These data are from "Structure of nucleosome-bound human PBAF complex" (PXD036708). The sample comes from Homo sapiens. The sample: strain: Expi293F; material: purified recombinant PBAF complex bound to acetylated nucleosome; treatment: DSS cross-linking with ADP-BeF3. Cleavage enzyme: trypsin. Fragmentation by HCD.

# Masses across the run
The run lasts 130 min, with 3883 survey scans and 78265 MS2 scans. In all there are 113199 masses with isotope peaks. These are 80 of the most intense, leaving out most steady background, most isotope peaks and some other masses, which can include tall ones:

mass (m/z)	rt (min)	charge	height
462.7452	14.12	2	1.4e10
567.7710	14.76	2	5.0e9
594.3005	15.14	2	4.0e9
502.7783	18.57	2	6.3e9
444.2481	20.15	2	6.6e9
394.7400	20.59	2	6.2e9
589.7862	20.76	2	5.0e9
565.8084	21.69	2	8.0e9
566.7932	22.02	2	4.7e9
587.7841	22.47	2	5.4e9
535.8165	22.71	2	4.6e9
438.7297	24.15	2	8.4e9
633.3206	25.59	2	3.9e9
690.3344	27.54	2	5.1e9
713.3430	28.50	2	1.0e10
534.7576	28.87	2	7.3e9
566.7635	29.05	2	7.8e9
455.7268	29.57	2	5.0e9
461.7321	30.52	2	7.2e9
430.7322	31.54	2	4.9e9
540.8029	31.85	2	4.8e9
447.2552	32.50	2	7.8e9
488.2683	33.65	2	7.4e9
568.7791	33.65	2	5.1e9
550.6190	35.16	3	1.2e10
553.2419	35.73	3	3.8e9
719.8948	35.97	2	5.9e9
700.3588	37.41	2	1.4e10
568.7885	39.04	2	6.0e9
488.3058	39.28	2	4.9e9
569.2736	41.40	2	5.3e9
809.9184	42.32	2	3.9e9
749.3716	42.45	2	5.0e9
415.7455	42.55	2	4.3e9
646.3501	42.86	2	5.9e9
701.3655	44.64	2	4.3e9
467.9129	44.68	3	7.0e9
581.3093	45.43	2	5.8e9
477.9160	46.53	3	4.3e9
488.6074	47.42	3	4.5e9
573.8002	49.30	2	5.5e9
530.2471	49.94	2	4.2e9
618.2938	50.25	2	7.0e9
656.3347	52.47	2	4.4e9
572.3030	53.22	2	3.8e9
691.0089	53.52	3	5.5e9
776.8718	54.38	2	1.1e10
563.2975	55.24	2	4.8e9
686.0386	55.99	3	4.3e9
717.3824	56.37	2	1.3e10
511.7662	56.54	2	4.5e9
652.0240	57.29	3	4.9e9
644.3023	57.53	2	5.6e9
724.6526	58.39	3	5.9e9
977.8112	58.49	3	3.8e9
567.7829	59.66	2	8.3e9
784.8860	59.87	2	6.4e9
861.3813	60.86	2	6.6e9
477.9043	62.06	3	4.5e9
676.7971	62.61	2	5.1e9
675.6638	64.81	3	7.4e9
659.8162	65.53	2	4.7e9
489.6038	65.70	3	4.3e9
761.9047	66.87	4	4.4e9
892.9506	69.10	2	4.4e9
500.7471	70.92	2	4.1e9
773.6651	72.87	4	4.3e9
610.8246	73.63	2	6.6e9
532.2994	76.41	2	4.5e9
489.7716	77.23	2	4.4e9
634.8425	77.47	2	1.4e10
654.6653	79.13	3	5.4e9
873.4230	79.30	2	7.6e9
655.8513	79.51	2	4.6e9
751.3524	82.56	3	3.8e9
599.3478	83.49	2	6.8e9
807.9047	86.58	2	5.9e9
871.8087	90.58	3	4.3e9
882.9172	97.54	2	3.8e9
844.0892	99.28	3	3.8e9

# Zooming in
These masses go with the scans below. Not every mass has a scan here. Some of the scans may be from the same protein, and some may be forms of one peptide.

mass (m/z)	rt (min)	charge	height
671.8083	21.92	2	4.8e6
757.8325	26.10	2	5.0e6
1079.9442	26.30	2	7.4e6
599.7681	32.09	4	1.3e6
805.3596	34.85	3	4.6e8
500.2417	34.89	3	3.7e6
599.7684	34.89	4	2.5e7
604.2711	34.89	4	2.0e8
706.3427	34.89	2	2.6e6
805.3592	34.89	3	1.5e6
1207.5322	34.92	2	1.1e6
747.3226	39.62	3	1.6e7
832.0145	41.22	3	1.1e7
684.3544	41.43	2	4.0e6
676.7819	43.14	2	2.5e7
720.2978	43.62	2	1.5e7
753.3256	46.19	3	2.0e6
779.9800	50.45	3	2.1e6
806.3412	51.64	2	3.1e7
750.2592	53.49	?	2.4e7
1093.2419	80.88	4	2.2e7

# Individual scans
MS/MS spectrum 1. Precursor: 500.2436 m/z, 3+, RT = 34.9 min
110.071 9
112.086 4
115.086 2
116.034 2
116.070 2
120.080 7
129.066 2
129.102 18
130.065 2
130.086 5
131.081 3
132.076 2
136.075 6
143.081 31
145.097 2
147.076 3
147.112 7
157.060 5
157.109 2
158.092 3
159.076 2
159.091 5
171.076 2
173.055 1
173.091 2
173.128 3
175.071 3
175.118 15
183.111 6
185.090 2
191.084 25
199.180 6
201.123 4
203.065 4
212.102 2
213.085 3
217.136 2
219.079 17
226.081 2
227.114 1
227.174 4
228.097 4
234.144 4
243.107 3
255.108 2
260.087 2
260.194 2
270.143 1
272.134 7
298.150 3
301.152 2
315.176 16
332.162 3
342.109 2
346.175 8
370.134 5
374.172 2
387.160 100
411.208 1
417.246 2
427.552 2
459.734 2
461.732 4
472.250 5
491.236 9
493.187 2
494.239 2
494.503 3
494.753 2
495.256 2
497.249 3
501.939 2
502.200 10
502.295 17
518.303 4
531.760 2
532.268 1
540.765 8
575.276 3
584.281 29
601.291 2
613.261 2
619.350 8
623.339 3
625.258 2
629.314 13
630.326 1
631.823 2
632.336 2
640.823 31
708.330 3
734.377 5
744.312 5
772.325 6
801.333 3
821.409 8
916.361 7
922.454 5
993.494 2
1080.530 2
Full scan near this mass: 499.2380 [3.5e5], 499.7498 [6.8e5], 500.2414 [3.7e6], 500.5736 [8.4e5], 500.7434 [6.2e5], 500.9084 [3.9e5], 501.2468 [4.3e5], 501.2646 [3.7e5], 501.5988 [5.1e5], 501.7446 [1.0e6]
Call: SMISSATSDTGSAKR
Conf.: very strong, 99%
Runners-up: none found
Annotation: 112.086 immonium R-NH3, 157.109 y1-H2O, 158.092 y1-NH3, 175.118 y1, 191.084 a2, 219.079 b2, 332.162 b3, 411.208 y8++, 427.552 y13+++, 461.732 y9++, 494.239 precursor-H2O+++, 497.249 y10++, 518.303 y5, 531.760 y11-H2O++, 540.765 y11++, 575.276 y12-H2O++, 584.281 y12++, 619.350 y6, 631.823 y13-H2O++, 640.823 y13++, 734.377 y7, 821.409 y8, 922.454 y9, 993.494 y10, 1080.530 y11

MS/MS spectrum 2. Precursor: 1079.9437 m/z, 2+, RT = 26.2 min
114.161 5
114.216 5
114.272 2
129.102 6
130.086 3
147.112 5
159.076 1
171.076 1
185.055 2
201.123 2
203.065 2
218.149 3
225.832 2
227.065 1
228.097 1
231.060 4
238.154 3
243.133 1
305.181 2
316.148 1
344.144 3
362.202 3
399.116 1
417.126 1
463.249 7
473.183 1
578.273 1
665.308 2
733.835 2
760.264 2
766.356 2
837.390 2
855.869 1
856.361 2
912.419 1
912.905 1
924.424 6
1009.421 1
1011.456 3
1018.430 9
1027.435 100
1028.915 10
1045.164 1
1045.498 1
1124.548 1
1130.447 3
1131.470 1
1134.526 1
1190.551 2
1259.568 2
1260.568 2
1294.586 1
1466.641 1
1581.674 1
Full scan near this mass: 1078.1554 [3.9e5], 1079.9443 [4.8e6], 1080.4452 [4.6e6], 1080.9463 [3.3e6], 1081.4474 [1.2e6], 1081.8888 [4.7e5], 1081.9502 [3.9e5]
Call: no peptide assigned

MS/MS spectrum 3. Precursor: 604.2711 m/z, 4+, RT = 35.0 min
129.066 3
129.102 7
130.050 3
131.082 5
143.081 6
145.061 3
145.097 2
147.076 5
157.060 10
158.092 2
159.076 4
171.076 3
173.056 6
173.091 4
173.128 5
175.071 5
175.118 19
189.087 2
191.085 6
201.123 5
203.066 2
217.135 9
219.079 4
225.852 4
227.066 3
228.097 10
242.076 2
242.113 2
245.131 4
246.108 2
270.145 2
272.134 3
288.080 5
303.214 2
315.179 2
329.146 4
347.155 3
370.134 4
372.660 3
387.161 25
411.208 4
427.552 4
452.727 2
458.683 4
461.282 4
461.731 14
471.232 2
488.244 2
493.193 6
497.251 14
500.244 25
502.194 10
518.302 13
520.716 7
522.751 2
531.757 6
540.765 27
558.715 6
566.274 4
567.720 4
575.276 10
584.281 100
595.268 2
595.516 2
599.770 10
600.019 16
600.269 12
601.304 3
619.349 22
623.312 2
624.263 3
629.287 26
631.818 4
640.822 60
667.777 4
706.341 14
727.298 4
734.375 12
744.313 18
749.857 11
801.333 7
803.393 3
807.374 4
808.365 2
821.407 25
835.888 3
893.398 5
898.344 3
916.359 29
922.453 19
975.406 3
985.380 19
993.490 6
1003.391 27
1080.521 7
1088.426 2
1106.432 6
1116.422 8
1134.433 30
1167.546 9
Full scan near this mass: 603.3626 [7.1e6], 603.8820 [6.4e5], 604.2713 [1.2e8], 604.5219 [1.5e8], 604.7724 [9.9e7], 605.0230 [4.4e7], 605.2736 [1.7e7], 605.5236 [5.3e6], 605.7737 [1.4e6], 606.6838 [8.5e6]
Relative to scan 1, the neutral mass is about 915.35 Da heavier. The two peak together, so the shorter may have broken off the longer in the ion source. The peaks in common include scan 1's y9++, y10, y10++, y11, y11++, y12++, y13++ and y13+++. Shifted by that mass: scan 1's b2 to 1134.433 (b10 here).
Call: RDDIEDGDSMISSATSDTGSAKR
Conf.: very strong, 99%
Runners-up: none found
Annotation: 131.082 internal-SA-CO, 145.061 internal-GS, 145.097 internal-AT-CO, 147.076 internal-SS-CO, 157.060 internal-SS-H2O, 158.092 y1-NH3, 159.076 internal-SA, 171.076 internal-TS-H2O, 173.056 internal-DG, 173.091 internal-AT, 173.128 internal-IS-CO, 175.071 internal-SS, 175.118 y1, 189.087 internal-TS, 191.085 internal-SM-CO, 201.123 internal-IS, 203.066 internal-DS, 217.135 internal-MI-CO, 219.079 internal-SM, 228.097 internal-SSA-H2O, 242.113 b4-NH3++, 245.131 internal-MI, 246.108 internal-SSA, 272.134 b2, 288.080 internal-DGD, 303.214 y2, 347.155 internal-SSAT, 370.134 b3-NH3, 372.660 b6++, 387.161 b3, 411.208 y8++, 427.552 y13+++, 452.727 y9-H2O++, 458.683 b8++, 461.282 y4, 461.731 y9++, 471.232 y14+++, 488.244 y10-H2O++, 493.193 b9-H2O++, 497.251 y10++, 500.244 b4, 502.194 b9++, 518.302 y5, 531.757 y11-H2O++, 540.765 y11++, 558.715 b10-H2O++, 567.720 b10++, 575.276 y12-H2O++, 584.281 y12++, 599.770 precursor-H2O++++, 600.019 precursor-NH3++++, 600.269 precursor-NH3++++ isotope, 619.349 y6, 624.263 b11++, 629.287 b5, 631.818 y13-H2O++, 640.822 y13++, 667.777 b12++, 706.341 y14++, 734.375 y7, 744.313 b6, 749.857 y15++, 801.333 b7, 803.393 y8-H2O, 807.374 y16++, 821.407 y8, 835.888 y17++, 893.398 y18++, 898.344 b8-H2O, 916.359 b8, 922.453 y9, 985.380 b9-H2O, 993.490 y10, 1003.391 b9, 1080.521 y11, 1106.432 a10, 1116.422 b10-H2O, 1134.433 b10, 1167.546 y12

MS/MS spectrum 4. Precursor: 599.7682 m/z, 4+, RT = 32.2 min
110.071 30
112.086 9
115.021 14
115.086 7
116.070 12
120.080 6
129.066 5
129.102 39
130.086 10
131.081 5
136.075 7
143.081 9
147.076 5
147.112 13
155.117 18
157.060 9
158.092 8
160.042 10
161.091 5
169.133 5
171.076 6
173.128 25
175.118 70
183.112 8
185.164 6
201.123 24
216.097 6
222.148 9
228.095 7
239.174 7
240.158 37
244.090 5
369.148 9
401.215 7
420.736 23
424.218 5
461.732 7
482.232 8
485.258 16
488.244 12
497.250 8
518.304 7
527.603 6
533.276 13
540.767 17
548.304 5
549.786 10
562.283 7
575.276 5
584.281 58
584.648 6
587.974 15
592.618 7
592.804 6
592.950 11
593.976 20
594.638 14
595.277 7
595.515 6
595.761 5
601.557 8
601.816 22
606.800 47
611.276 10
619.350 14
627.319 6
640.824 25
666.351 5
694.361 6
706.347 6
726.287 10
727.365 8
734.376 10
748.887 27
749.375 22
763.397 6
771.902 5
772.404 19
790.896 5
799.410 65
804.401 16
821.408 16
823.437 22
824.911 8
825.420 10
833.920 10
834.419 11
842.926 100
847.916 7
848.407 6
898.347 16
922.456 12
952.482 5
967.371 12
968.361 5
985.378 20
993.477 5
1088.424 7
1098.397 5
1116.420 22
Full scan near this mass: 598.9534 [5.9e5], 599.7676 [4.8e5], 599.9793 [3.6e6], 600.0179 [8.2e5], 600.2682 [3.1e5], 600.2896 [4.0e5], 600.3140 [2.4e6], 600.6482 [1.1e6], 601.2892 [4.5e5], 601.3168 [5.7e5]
Call: RD(-h2o)DIEDGDSMISSATSDTGSAKR
Conf.: weak, 45%
Runners-up: RDD(-h2o)IEDGDSMISSATSDTGSAKR (weak, 45%)
Annotation, taking the likeliest candidate: 112.086 immonium R-NH3, 158.092 y1-NH3, 175.118 y1, 216.097 internal-GSA, 369.148 b3, 461.732 y9++, 482.232 b4, 488.244 y10-H2O++, 497.250 y10++, 518.304 y5, 540.767 y11++, 575.276 y12-H2O++, 584.281 y12++, 595.515 precursor-NH3++++, 595.761 precursor-NH3++++ isotope, 611.276 b5, 619.350 y6, 640.824 y13++, 706.347 y14++, 734.376 y7, 821.408 y8, 898.347 b8, 922.456 y9, 967.371 b9-H2O, 968.361 b9-NH3, 985.378 b9, 1088.424 a10, 1116.420 b10

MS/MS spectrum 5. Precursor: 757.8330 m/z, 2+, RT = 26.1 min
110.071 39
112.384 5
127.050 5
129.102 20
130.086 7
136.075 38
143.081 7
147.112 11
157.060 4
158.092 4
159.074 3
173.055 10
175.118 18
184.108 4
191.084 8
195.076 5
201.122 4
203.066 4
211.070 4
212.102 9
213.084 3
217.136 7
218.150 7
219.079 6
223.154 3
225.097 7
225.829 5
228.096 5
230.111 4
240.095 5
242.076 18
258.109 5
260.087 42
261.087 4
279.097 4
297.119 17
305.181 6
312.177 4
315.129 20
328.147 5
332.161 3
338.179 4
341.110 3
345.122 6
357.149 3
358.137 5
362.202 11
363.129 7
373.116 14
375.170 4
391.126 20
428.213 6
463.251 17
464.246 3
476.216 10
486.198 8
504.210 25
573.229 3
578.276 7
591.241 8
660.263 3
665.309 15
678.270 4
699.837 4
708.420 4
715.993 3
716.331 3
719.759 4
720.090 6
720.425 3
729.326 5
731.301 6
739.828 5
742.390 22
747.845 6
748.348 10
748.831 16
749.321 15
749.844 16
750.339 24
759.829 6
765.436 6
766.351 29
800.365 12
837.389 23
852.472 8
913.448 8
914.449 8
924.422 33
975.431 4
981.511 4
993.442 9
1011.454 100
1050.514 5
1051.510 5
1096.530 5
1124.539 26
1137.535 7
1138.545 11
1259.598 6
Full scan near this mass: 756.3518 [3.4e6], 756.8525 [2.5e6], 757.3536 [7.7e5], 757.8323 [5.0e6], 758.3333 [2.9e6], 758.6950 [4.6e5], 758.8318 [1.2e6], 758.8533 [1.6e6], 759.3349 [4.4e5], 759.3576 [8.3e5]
Call: GDSMISSATSDTGSAK
Conf.: very strong, 99%
Runners-up: none found
Annotation: 129.102 y1-H2O, 130.086 y1-NH3, 147.112 y1, 159.074 internal-SA, 173.055 b2, 191.084 internal-SM-CO, 201.122 y2-NH3, 203.066 internal-DS, 218.150 y2, 219.079 internal-SM, 242.076 b3-H2O, 260.087 b3, 305.181 y3, 332.161 internal-SMI, 362.202 y4, 363.129 a4, 373.116 b4-H2O, 375.170 y8-NH3++, 391.126 b4, 463.251 y5, 476.216 a5, 486.198 b5-H2O, 504.210 b5, 573.229 b6-H2O, 578.276 y6, 591.241 b6, 660.263 b7-H2O, 665.309 y7, 678.270 b7, 729.326 y15++, 731.301 b8-H2O, 748.348 y8-H2O, 748.831 precursor-H2O++, 766.351 y8, 837.389 y9, 924.422 y10, 993.442 y11-H2O, 1011.454 y11, 1124.539 y12

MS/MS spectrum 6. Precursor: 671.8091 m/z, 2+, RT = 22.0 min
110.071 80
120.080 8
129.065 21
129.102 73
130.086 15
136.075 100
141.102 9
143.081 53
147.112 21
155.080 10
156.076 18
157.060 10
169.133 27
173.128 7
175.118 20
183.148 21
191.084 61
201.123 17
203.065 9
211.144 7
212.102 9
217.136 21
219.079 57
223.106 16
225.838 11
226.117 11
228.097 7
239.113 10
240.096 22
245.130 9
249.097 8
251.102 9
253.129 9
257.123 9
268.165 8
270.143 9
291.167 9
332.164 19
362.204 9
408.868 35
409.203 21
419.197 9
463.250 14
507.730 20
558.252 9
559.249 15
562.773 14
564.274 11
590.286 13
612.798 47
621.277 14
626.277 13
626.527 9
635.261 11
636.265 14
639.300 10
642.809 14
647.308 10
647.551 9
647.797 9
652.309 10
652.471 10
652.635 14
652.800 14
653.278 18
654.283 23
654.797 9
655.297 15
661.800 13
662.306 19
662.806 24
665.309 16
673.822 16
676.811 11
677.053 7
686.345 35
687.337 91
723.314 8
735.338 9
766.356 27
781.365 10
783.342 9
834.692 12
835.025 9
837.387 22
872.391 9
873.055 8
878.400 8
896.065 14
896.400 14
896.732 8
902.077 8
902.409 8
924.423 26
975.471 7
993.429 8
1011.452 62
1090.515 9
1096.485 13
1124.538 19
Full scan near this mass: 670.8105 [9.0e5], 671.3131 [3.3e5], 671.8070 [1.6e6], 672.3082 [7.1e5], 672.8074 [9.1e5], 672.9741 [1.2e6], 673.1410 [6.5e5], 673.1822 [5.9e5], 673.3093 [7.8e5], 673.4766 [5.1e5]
Against scan 1, the neutral mass is about 156.11 Da lighter. Shared peaks include that scan's b2 and b3. Moved by the same mass: that scan's y5 to 362.204 (y4 here), y6 to 463.250 (y5 here), y8 to 665.309 (y7 here), y9 to 766.356 (y8 here), y10 to 837.387 (y9 here).
Call: SMISSATSDTGSAK
Conf.: very strong, 99%
Runners-up: none found
Annotation: 129.102 y1-H2O, 130.086 y1-NH3, 147.112 y1, 191.084 a2, 201.123 y2-NH3, 219.079 b2, 332.164 b3, 362.204 y4, 419.197 b4, 463.250 y5, 559.249 b6-H2O, 562.773 y12++, 662.806 precursor-H2O++, 665.309 y7, 766.356 y8, 837.387 y9, 924.423 y10, 1011.452 y11, 1124.538 y12

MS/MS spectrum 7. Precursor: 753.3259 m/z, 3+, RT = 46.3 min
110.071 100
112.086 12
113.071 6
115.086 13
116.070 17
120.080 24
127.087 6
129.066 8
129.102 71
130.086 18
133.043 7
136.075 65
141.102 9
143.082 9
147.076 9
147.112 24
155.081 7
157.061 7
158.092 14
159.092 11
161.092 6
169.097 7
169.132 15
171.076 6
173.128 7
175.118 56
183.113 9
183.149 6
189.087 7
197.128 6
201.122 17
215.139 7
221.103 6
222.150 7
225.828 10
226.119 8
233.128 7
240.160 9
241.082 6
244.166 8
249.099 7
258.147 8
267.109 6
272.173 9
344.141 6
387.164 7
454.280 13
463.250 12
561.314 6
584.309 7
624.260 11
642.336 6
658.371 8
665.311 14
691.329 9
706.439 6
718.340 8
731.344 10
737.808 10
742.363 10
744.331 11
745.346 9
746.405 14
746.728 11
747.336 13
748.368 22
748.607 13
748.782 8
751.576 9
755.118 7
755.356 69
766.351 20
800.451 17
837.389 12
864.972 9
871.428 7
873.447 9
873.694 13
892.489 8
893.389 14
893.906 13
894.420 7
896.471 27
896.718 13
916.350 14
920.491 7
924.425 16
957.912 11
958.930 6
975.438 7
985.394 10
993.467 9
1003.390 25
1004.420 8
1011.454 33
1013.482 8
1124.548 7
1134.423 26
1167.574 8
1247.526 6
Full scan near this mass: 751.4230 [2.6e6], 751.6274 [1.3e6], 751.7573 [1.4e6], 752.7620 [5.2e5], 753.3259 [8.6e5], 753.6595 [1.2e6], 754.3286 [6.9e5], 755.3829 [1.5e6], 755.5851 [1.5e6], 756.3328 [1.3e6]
Compared with scan 3, this peptide measures about 156.10 Da lighter. Shared peaks include scan 3's b3, b8, b9, b10 and b11++. Moved by the same mass: that scan's y2 to 147.112 (y1 here), y6 to 463.250 (y5 here), y8 to 665.311 (y7 here), y9 to 766.351 (y8 here), y10 to 837.389 (y9 here).
Call: RDDIEDGDSMISSATSDTGSAK
Conf.: very strong, 99%
Runners-up: none found
Annotation: 112.086 immonium R-NH3, 129.102 y1-H2O, 130.086 y1-NH3, 147.112 y1, 201.122 y2-NH3, 344.141 internal-DDI, 387.164 b3, 463.250 y5, 624.260 b11++, 665.311 y7, 737.808 b14-H2O++, 747.336 precursor-H2O+++, 766.351 y8, 837.389 y9, 916.350 b8, 924.425 y10, 985.394 b9-H2O, 993.467 y11-H2O, 1003.390 b9, 1011.454 y11, 1124.548 y12, 1134.423 b10, 1247.526 b11

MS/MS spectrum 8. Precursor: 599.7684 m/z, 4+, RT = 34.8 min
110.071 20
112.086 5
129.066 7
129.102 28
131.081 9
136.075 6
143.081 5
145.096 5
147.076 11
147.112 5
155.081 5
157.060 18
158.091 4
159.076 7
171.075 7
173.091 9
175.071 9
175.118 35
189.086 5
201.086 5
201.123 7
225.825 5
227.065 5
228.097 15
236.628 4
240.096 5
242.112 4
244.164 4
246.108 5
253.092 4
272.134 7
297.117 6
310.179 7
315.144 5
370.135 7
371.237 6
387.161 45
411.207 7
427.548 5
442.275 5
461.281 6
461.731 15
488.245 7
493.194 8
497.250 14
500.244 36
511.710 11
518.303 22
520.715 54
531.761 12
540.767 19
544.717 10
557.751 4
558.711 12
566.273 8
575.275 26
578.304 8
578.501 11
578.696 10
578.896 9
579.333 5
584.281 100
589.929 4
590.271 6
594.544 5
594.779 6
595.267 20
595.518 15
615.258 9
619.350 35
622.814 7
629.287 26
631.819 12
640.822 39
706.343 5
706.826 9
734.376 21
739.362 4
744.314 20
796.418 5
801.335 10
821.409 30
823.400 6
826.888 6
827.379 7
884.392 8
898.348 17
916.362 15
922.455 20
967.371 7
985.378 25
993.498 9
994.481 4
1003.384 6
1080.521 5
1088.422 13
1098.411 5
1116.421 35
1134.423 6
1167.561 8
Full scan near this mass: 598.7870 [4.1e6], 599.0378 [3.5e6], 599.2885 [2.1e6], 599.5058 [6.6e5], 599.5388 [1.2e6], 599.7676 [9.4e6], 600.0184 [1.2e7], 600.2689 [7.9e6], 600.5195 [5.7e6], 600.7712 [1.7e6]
Call: RDDIEDGDS(-h2o)MISSATSDTGSAKR
Conf.: weak, 45%
Runners-up: RDDIEDGD(-h2o)SMISSATSDTGSAKR (weak, 45%)
Annotation, taking the likeliest candidate: 112.086 immonium R-NH3, 131.081 internal-SA-CO, 145.096 internal-AT-CO, 147.076 internal-SS-CO, 155.081 internal-AT-H2O, 157.060 internal-SS-H2O, 158.091 y1-NH3, 159.076 internal-SA, 171.075 internal-TS-H2O, 173.091 internal-AT, 175.071 internal-SS, 175.118 y1, 189.086 internal-TS, 201.123 internal-IS, 228.097 internal-SSA-H2O, 242.112 b4-NH3++, 246.108 internal-SSA, 272.134 b2, 310.179 y6++, 315.144 b5++, 370.135 b3-NH3, 387.161 b3, 411.207 y8++, 427.548 y13+++, 461.281 y4, 461.731 y9++, 488.245 y10-H2O++, 493.194 b9++, 497.250 y10++, 500.244 b4, 518.303 y5, 531.761 y11-H2O++, 540.767 y11++, 558.711 b10++, 575.275 y12-H2O++, 584.281 y12++, 589.929 y18+++, 595.267 precursor-H2O++++, 595.518 precursor-NH3++++, 615.258 b11++, 619.350 y6, 629.287 b5, 631.819 y13-H2O++, 640.822 y13++, 706.343 y14++, 734.376 y7, 744.314 b6, 801.335 b7, 821.409 y8, 884.392 y18++, 898.348 b8-H2O, 916.362 b8, 922.455 y9, 967.371 b9-H2O, 985.378 b9, 993.498 y10, 1080.521 y11, 1088.422 a10, 1098.411 b10-H2O, 1116.421 b10, 1167.561 y12

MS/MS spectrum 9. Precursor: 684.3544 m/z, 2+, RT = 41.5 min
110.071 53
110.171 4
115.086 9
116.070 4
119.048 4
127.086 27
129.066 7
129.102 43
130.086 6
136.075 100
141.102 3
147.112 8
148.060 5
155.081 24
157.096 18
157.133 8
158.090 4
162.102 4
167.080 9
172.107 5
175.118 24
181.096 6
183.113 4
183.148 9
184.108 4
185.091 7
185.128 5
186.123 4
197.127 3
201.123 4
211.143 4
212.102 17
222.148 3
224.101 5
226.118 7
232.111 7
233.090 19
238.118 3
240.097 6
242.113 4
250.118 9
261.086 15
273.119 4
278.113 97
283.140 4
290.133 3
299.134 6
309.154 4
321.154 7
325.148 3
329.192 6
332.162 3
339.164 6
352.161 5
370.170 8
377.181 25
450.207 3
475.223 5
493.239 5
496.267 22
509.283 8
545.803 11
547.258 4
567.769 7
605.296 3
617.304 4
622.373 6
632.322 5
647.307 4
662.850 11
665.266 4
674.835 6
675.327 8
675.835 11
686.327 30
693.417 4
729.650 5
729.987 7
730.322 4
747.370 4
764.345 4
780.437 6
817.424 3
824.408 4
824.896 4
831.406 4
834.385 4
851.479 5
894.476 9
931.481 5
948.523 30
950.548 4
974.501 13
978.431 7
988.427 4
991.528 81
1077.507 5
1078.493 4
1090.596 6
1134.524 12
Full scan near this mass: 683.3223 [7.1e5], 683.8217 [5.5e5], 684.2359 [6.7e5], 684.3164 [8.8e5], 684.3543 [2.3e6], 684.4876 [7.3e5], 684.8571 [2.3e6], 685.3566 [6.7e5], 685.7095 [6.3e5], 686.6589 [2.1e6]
Call: YNVPNSAIYK(carb)R
Conf.: strong, 90%
Runners-up: none found
Annotation: 136.075 immonium Y, 157.133 internal-AI-CO, 158.090 y1-NH3, 175.118 y1, 184.108 internal-PN-CO, 185.128 internal-AI, 197.127 internal-VP, 212.102 internal-PN, 250.118 a2, 261.086 b2-NH3, 273.119 internal-NSA, 278.113 b2, 299.134 internal-PNS, 329.192 y2-NH3, 370.170 internal-PNSA, 377.181 b3, 496.267 y8++, 509.283 y3, 545.803 y9++, 675.835 precursor-NH3++, 780.437 y6, 894.476 y7, 974.501 y8-NH3, 991.528 y8, 1090.596 y9

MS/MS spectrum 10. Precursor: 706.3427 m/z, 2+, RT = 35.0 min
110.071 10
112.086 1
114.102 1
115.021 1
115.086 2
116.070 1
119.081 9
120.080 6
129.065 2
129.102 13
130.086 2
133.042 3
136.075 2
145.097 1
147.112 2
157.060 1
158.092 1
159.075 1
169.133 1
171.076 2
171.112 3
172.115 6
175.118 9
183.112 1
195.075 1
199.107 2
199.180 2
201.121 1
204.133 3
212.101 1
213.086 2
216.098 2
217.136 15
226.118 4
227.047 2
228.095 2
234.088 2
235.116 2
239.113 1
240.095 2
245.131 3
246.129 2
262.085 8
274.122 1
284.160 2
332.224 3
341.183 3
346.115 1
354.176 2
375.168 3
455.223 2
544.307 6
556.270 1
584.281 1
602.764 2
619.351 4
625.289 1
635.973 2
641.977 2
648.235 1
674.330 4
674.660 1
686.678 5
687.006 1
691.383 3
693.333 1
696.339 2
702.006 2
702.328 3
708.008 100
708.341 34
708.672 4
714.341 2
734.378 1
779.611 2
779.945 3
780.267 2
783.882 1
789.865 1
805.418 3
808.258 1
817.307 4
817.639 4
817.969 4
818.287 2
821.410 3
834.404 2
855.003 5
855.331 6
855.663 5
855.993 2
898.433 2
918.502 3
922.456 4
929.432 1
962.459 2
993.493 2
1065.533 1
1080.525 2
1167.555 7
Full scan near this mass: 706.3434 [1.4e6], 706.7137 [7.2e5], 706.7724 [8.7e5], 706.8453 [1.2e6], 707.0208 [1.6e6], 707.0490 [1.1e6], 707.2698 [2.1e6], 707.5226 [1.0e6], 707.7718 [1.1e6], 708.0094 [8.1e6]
Relative to scan 1, the neutral mass is about 87.04 Da lighter. The two peak together, so the shorter may have broken off the longer in the ion source. Recurring here: scan 1's y1, y6, y7, y8, y9, y10, y11 and y12++. Shifted by that mass: that scan's b3 to 245.131 (b2 here).
Call: MISSATSDTGSAKR
Conf.: strong, 90%
Runners-up: none found
Annotation: 112.086 immonium R-NH3, 158.092 y1-NH3, 175.118 y1, 217.136 a2, 245.131 b2, 584.281 y12++, 619.351 y6, 734.378 y7, 821.410 y8, 922.456 y9, 993.493 y10, 1080.525 y11, 1167.555 y12

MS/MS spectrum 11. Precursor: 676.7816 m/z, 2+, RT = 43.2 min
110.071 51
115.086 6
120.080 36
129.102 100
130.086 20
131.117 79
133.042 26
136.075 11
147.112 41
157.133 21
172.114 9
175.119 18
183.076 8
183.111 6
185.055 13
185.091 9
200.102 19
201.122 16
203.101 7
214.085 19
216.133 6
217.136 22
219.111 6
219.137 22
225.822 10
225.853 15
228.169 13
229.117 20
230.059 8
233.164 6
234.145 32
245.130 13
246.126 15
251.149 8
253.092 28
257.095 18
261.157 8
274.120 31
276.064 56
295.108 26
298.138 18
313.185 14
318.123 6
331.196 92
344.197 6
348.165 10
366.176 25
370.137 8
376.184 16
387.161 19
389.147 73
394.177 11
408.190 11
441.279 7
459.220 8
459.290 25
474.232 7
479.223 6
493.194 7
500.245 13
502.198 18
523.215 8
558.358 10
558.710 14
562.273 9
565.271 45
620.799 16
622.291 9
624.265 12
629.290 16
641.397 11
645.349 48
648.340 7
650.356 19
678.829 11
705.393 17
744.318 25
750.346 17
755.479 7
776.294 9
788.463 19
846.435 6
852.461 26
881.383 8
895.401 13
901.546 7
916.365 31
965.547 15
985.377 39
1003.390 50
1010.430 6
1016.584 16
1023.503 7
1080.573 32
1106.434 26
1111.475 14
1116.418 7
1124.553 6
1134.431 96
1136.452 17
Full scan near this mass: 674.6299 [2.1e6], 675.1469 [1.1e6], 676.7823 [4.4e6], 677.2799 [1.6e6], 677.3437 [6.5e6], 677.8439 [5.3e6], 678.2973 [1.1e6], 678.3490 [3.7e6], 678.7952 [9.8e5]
Compared with scan 7, this peptide measures about 905.41 Da lighter. The peaks in common include scan 7's b3, b8, b9, b10 and b11++. Shifted by that mass: scan 7's y12 to 219.137 (y2 here).
Call: RDDIEDGDSMIS
Conf.: very strong, 99%
Runners-up: none found
Annotation: 201.122 y2-H2O, 219.137 y2, 370.137 b3-NH3, 387.161 b3, 493.194 b9-H2O++, 500.245 b4, 502.198 b9++, 558.710 b10-H2O++, 624.265 b11++, 629.290 b5, 744.318 b6, 916.365 b8, 985.377 b9-H2O, 1003.390 b9, 1106.434 a10, 1116.418 b10-H2O, 1134.431 b10

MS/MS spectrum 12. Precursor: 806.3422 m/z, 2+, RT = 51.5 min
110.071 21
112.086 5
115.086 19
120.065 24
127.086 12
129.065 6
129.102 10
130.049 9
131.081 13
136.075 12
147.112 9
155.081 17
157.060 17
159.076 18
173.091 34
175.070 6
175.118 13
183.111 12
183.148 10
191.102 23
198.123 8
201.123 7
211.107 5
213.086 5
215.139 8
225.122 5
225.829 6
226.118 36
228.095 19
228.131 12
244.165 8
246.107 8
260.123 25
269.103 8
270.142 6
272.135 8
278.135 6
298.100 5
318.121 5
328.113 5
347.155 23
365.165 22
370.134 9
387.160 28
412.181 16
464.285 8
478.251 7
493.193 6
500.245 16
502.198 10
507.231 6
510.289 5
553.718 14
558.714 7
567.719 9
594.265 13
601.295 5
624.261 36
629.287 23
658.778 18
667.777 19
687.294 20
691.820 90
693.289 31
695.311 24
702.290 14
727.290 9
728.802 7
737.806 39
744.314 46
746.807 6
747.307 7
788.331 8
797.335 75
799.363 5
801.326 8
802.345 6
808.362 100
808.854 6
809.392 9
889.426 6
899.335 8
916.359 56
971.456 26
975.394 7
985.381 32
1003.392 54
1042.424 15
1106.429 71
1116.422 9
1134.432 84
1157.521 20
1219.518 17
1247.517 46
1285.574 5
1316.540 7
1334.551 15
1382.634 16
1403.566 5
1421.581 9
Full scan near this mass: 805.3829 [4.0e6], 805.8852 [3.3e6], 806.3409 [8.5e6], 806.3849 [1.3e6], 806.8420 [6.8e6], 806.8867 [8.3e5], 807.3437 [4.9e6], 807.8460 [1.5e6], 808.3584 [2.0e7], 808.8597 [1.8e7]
Against scan 11, this peptide measures about 259.12 Da heavier. The peaks in common include scan 11's b4, b5, b6, b8, b9, b9++, b10 and b11++. Moved by the same mass: scan 11's y2 to 478.251 (y5 here).
Call: RDDIEDGDSMISSAT
Conf.: very strong, 99%
Runners-up: none found
Annotation: 112.086 immonium R-NH3, 120.065 y1, 131.081 internal-SA-CO, 157.060 internal-SS-H2O, 159.076 internal-SA, 173.091 y2-H2O, 175.070 internal-SS, 183.111 internal-IS-H2O, 191.102 y2, 201.123 internal-IS, 228.095 internal-SSA-H2O, 246.107 internal-SSA, 260.123 y3-H2O, 272.135 b2, 278.135 y3, 347.155 y4-H2O, 365.165 y4, 370.134 b3-NH3, 387.160 b3, 478.251 y5, 493.193 b9-H2O++, 500.245 b4, 502.198 b9++, 558.714 b10-H2O++, 567.719 b10++, 601.295 a5, 624.261 b11++, 629.287 b5, 658.778 b12-H2O++, 667.777 b12++, 702.290 b13-H2O++, 727.290 b6-NH3, 737.806 b14-H2O++, 744.314 b6, 746.807 b14++, 747.307 b14++ isotope, 797.335 precursor-H2O++, 899.335 b8-NH3, 916.359 b8, 975.394 a9, 985.381 b9-H2O, 1003.392 b9, 1116.422 b10-H2O, 1134.432 b10, 1219.518 a11, 1247.517 b11, 1316.540 b12-H2O, 1334.551 b12, 1403.566 b13-H2O, 1421.581 b13

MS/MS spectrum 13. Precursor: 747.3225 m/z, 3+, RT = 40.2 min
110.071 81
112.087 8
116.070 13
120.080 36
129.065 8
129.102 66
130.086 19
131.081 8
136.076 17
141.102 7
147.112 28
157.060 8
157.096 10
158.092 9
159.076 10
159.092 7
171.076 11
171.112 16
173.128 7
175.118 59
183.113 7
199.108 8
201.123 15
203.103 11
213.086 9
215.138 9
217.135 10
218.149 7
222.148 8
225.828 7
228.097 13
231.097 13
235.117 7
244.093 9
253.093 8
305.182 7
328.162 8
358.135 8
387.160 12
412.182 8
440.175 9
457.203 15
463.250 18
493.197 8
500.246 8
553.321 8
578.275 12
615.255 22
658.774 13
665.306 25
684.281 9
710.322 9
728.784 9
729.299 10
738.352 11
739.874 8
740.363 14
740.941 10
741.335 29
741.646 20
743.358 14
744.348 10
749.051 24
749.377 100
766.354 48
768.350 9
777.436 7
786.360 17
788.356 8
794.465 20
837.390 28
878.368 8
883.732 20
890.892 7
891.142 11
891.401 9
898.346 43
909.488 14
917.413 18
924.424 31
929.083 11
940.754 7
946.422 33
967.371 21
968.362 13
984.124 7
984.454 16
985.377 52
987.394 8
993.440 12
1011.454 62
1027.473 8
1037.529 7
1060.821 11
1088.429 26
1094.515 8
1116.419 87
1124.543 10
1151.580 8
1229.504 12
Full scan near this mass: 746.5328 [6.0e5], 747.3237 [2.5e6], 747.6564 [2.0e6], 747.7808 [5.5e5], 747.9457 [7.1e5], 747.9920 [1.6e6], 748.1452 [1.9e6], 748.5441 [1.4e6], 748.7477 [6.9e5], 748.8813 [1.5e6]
Call: RDDIED(-h2o)GDSMISSATSDTGSAK
Conf.: very weak, 35%
Runners-up: RDDIEDGD(-h2o)SMISSATSDTGSAK (very weak, 35%); RDDIE(-h2o)DGDSMISSATSDTGSAK (very weak, 15%)
Annotation, taking the likeliest candidate: 112.087 immonium R-NH3, 129.102 y1-H2O, 130.086 y1-NH3, 147.112 y1, 201.123 y2-NH3, 218.149 y2, 305.182 y3, 387.160 b3, 463.250 y5, 493.197 b9++, 500.246 b4, 578.275 y6, 615.255 b11++, 658.774 b12++, 665.306 y7, 729.299 b14-NH3++, 741.646 precursor-NH3+++, 766.354 y8, 837.390 y9, 898.346 b8, 924.424 y10, 967.371 b9-H2O, 968.362 b9-NH3, 985.377 b9, 993.440 y11-H2O, 1011.454 y11, 1088.429 a10, 1116.419 b10, 1124.543 y12, 1229.504 b11

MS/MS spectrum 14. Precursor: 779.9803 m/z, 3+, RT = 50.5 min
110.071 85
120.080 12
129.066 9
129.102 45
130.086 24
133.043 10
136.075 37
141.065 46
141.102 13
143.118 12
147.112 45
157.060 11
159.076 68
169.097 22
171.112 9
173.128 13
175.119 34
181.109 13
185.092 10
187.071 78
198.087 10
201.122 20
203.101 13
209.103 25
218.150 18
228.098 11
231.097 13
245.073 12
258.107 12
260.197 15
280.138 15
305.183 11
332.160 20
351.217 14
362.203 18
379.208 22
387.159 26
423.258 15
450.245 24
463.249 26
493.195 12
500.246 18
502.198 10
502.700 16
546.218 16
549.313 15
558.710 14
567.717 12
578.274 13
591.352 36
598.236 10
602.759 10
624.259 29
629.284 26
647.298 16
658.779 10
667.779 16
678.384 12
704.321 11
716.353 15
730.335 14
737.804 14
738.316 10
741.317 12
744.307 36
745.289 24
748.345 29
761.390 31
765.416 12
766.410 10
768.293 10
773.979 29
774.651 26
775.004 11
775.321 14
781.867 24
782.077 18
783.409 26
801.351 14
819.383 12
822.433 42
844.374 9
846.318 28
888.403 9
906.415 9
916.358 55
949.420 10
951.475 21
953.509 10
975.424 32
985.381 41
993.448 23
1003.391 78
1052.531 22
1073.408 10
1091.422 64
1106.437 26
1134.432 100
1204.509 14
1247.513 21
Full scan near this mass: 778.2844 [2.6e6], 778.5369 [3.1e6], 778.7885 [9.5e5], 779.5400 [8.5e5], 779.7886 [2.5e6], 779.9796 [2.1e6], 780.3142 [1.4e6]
Relative to scan 7, this peptide measures about 79.96 Da heavier. Shared peaks include scan 7's b3, b8, b9, b10, b11, b11++, y1 and y5. Moved by the same mass: that scan's y7 to 745.289, y8 to 846.318, y11 to 1091.422, y12 to 1204.509.
Call: RDDIEDGDSMISSATS(ph)DTGSAK
Conf.: strong, 95%
Runners-up: none found
Annotation: 129.102 y1-H2O, 130.086 y1-NH3, 141.065 internal-SA-H2O, 147.112 y1, 159.076 internal-SA, 201.122 y2-NH3, 218.150 y2, 305.183 y3, 332.160 internal-SMI, 362.203 y4, 387.159 b3, 463.249 y5, 493.195 b9-H2O++, 500.246 b4, 502.198 b9++, 502.700 y10++, 546.218 y11++, 558.710 b10-H2O++, 567.717 b10++, 578.274 y6, 602.759 y12++, 624.259 b11++, 629.284 b5, 647.298 y7-H3PO4, 658.779 b12-H2O++, 667.779 b12++, 737.804 b14-H2O++, 744.307 b6, 745.289 y7, 748.345 y8-H3PO4, 773.979 precursor-H2O+++, 801.351 b7, 819.383 y9-H3PO4, 846.318 y8, 906.415 y10-H3PO4, 916.358 b8, 985.381 b9-H2O, 993.448 y11-H3PO4, 1003.391 b9, 1073.408 y11-H2O, 1091.422 y11, 1106.437 a10, 1134.432 b10, 1204.509 y12, 1247.513 b11

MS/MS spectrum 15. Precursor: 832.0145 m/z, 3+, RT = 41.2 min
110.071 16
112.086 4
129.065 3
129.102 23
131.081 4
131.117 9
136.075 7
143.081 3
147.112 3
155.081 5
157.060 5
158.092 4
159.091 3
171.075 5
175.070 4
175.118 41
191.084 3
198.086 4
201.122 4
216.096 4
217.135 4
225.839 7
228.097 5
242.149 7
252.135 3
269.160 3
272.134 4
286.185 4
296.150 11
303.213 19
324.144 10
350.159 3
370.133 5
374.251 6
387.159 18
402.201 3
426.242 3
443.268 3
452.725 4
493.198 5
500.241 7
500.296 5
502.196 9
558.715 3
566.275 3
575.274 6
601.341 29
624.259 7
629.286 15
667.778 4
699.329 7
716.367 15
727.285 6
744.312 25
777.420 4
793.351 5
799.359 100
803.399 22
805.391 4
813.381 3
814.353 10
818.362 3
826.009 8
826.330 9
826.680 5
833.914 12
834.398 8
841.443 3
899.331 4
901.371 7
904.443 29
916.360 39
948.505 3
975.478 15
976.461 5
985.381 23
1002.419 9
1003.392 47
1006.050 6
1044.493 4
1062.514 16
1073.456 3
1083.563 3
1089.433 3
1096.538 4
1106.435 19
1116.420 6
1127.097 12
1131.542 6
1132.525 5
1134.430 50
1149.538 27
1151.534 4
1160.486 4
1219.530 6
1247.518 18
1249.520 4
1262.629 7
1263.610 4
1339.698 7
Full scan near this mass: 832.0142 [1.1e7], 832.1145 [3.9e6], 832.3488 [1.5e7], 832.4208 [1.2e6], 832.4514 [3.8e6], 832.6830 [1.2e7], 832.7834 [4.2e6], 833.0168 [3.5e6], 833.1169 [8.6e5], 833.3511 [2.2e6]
Compared with scan 3, the neutral mass is about 79.97 Da heavier. The peaks in common include that scan's b8, b9, b9++, b10, b11++, b12++, y1 and y2. Moved by the same mass: that scan's y8 to 901.371, y9 to 1002.419, y10 to 1073.456, y11 to 1160.486.
Call: RDDIEDGDSMISSATSDTGS(ph)AKR
Conf.: strong, 95%
Runners-up: none found
Annotation: 112.086 immonium R-NH3, 157.060 internal-SS-H2O, 158.092 y1-NH3, 175.070 internal-SS, 175.118 y1, 201.122 internal-IS, 272.134 b2, 286.185 y2-NH3, 303.213 y2, 350.159 y6++, 370.133 b3-NH3, 374.251 y3, 387.159 b3, 402.201 y8-H3PO4++, 443.268 y4-H3PO4, 452.725 y9-H3PO4++, 493.198 b9-H2O++, 500.241 b4, 500.296 y5-H3PO4, 502.196 b9++, 558.715 b10-H2O++, 575.274 y12-H3PO4++, 601.341 y6-H3PO4, 624.259 b11++, 629.286 b5, 667.778 b12++, 716.367 y7-H3PO4, 727.285 b6-NH3, 744.312 b6, 799.359 precursor-H3PO4+++, 803.399 y8-H3PO4, 826.009 precursor-H2O+++, 826.330 precursor-NH3+++, 899.331 b8-NH3, 901.371 y8, 904.443 y9-H3PO4, 916.360 b8, 975.478 y10-H3PO4, 985.381 b9-H2O, 1002.419 y9, 1003.392 b9, 1062.514 y11-H3PO4, 1073.456 y10, 1106.435 a10, 1116.420 b10-H2O, 1134.430 b10, 1149.538 y12-H3PO4, 1160.486 y11, 1247.518 b11, 1262.629 y13-H3PO4

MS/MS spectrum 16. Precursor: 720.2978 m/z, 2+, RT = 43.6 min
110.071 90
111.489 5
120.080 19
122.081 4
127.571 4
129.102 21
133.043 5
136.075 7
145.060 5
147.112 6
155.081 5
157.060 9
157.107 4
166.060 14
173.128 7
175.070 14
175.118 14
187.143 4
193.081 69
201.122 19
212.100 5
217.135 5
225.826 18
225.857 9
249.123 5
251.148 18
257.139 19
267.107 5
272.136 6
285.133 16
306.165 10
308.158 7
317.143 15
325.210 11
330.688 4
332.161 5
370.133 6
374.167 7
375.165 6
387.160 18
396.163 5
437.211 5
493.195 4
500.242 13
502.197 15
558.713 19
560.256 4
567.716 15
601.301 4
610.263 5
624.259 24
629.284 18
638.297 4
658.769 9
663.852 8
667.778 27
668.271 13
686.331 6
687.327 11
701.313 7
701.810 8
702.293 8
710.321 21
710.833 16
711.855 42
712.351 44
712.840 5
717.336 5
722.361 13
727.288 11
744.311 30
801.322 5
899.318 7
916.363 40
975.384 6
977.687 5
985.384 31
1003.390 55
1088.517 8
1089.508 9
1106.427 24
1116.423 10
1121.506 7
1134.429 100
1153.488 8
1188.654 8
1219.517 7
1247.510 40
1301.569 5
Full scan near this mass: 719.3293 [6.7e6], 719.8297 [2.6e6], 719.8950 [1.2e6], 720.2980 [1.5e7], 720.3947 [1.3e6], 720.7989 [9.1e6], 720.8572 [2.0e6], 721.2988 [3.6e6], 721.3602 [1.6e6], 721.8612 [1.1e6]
Relative to scan 11, this peptide measures about 87.03 Da heavier. Recurring here: scan 11's b4, b5, b6, b8, b9, b9++, b10 and b11++. Shifted by that mass: that scan's y2 to 306.165 (y3 here).
Call: RDDIEDGDSMISS
Conf.: very strong, 99%
Runners-up: none found
Annotation: 173.128 internal-IS-CO, 175.070 y2-H2O, 193.081 y2, 201.122 internal-IS, 272.136 b2, 306.165 y3, 332.161 internal-SMI, 370.133 b3-NH3, 387.160 b3, 437.211 y4, 493.195 b9-H2O++, 500.242 b4, 502.197 b9++, 558.713 b10-H2O++, 567.716 b10++, 624.259 b11++, 629.284 b5, 658.769 b12-H2O++, 667.778 b12++, 727.288 b6-NH3, 744.311 b6, 801.322 b7, 899.318 b8-NH3, 916.363 b8, 985.384 b9-H2O, 1003.390 b9, 1106.427 a10, 1116.423 b10-H2O, 1134.429 b10, 1219.517 a11, 1247.510 b11

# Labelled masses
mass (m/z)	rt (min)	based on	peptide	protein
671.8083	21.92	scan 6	SMISSATSDTGSAK	PBRM1
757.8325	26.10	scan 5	GDSMISSATSDTGSAK	PBRM1
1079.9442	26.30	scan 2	not assigned	-
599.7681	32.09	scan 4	RD(-h2o)DIEDGDSMISSATSDTGSAKR (site uncertain)	PBRM1
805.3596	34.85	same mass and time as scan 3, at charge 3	RDDIEDGDSMISSATSDTGSAKR	PBRM1
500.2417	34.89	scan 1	SMISSATSDTGSAKR	PBRM1
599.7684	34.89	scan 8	RDDIEDGDS(-h2o)MISSATSDTGSAKR (site uncertain)	PBRM1
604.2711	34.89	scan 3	RDDIEDGDSMISSATSDTGSAKR	PBRM1
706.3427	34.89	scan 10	MISSATSDTGSAKR	PBRM1
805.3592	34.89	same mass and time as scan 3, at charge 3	RDDIEDGDSMISSATSDTGSAKR	PBRM1
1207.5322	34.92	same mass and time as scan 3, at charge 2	RDDIEDGDSMISSATSDTGSAKR	PBRM1
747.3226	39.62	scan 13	RDDIED(-h2o)GDSMISSATSDTGSAK (site uncertain)	PBRM1
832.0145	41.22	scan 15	RDDIEDGDSMISSATSDTGS(ph)AKR	PBRM1
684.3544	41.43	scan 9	YNVPNSAIYK(carb)R	PBRM1
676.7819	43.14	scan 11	RDDIEDGDSMIS	PBRM1
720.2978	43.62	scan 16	RDDIEDGDSMISS	PBRM1
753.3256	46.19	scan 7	RDDIEDGDSMISSATSDTGSAK	PBRM1
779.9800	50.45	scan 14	RDDIEDGDSMISSATS(ph)DTGSAK	PBRM1
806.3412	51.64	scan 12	RDDIEDGDSMISSAT	PBRM1
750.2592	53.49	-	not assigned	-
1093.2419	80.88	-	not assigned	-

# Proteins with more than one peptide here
- Scans 1, 3, 4, 5, 6, 7, 8, 9, 10, 11, 12, 13, 14, 15 and 16: 10 peptides of Protein polybromo-1 (PBRM1, Q86U86). These scans cover residues 462-472 and 490-512 of its 1689 residues.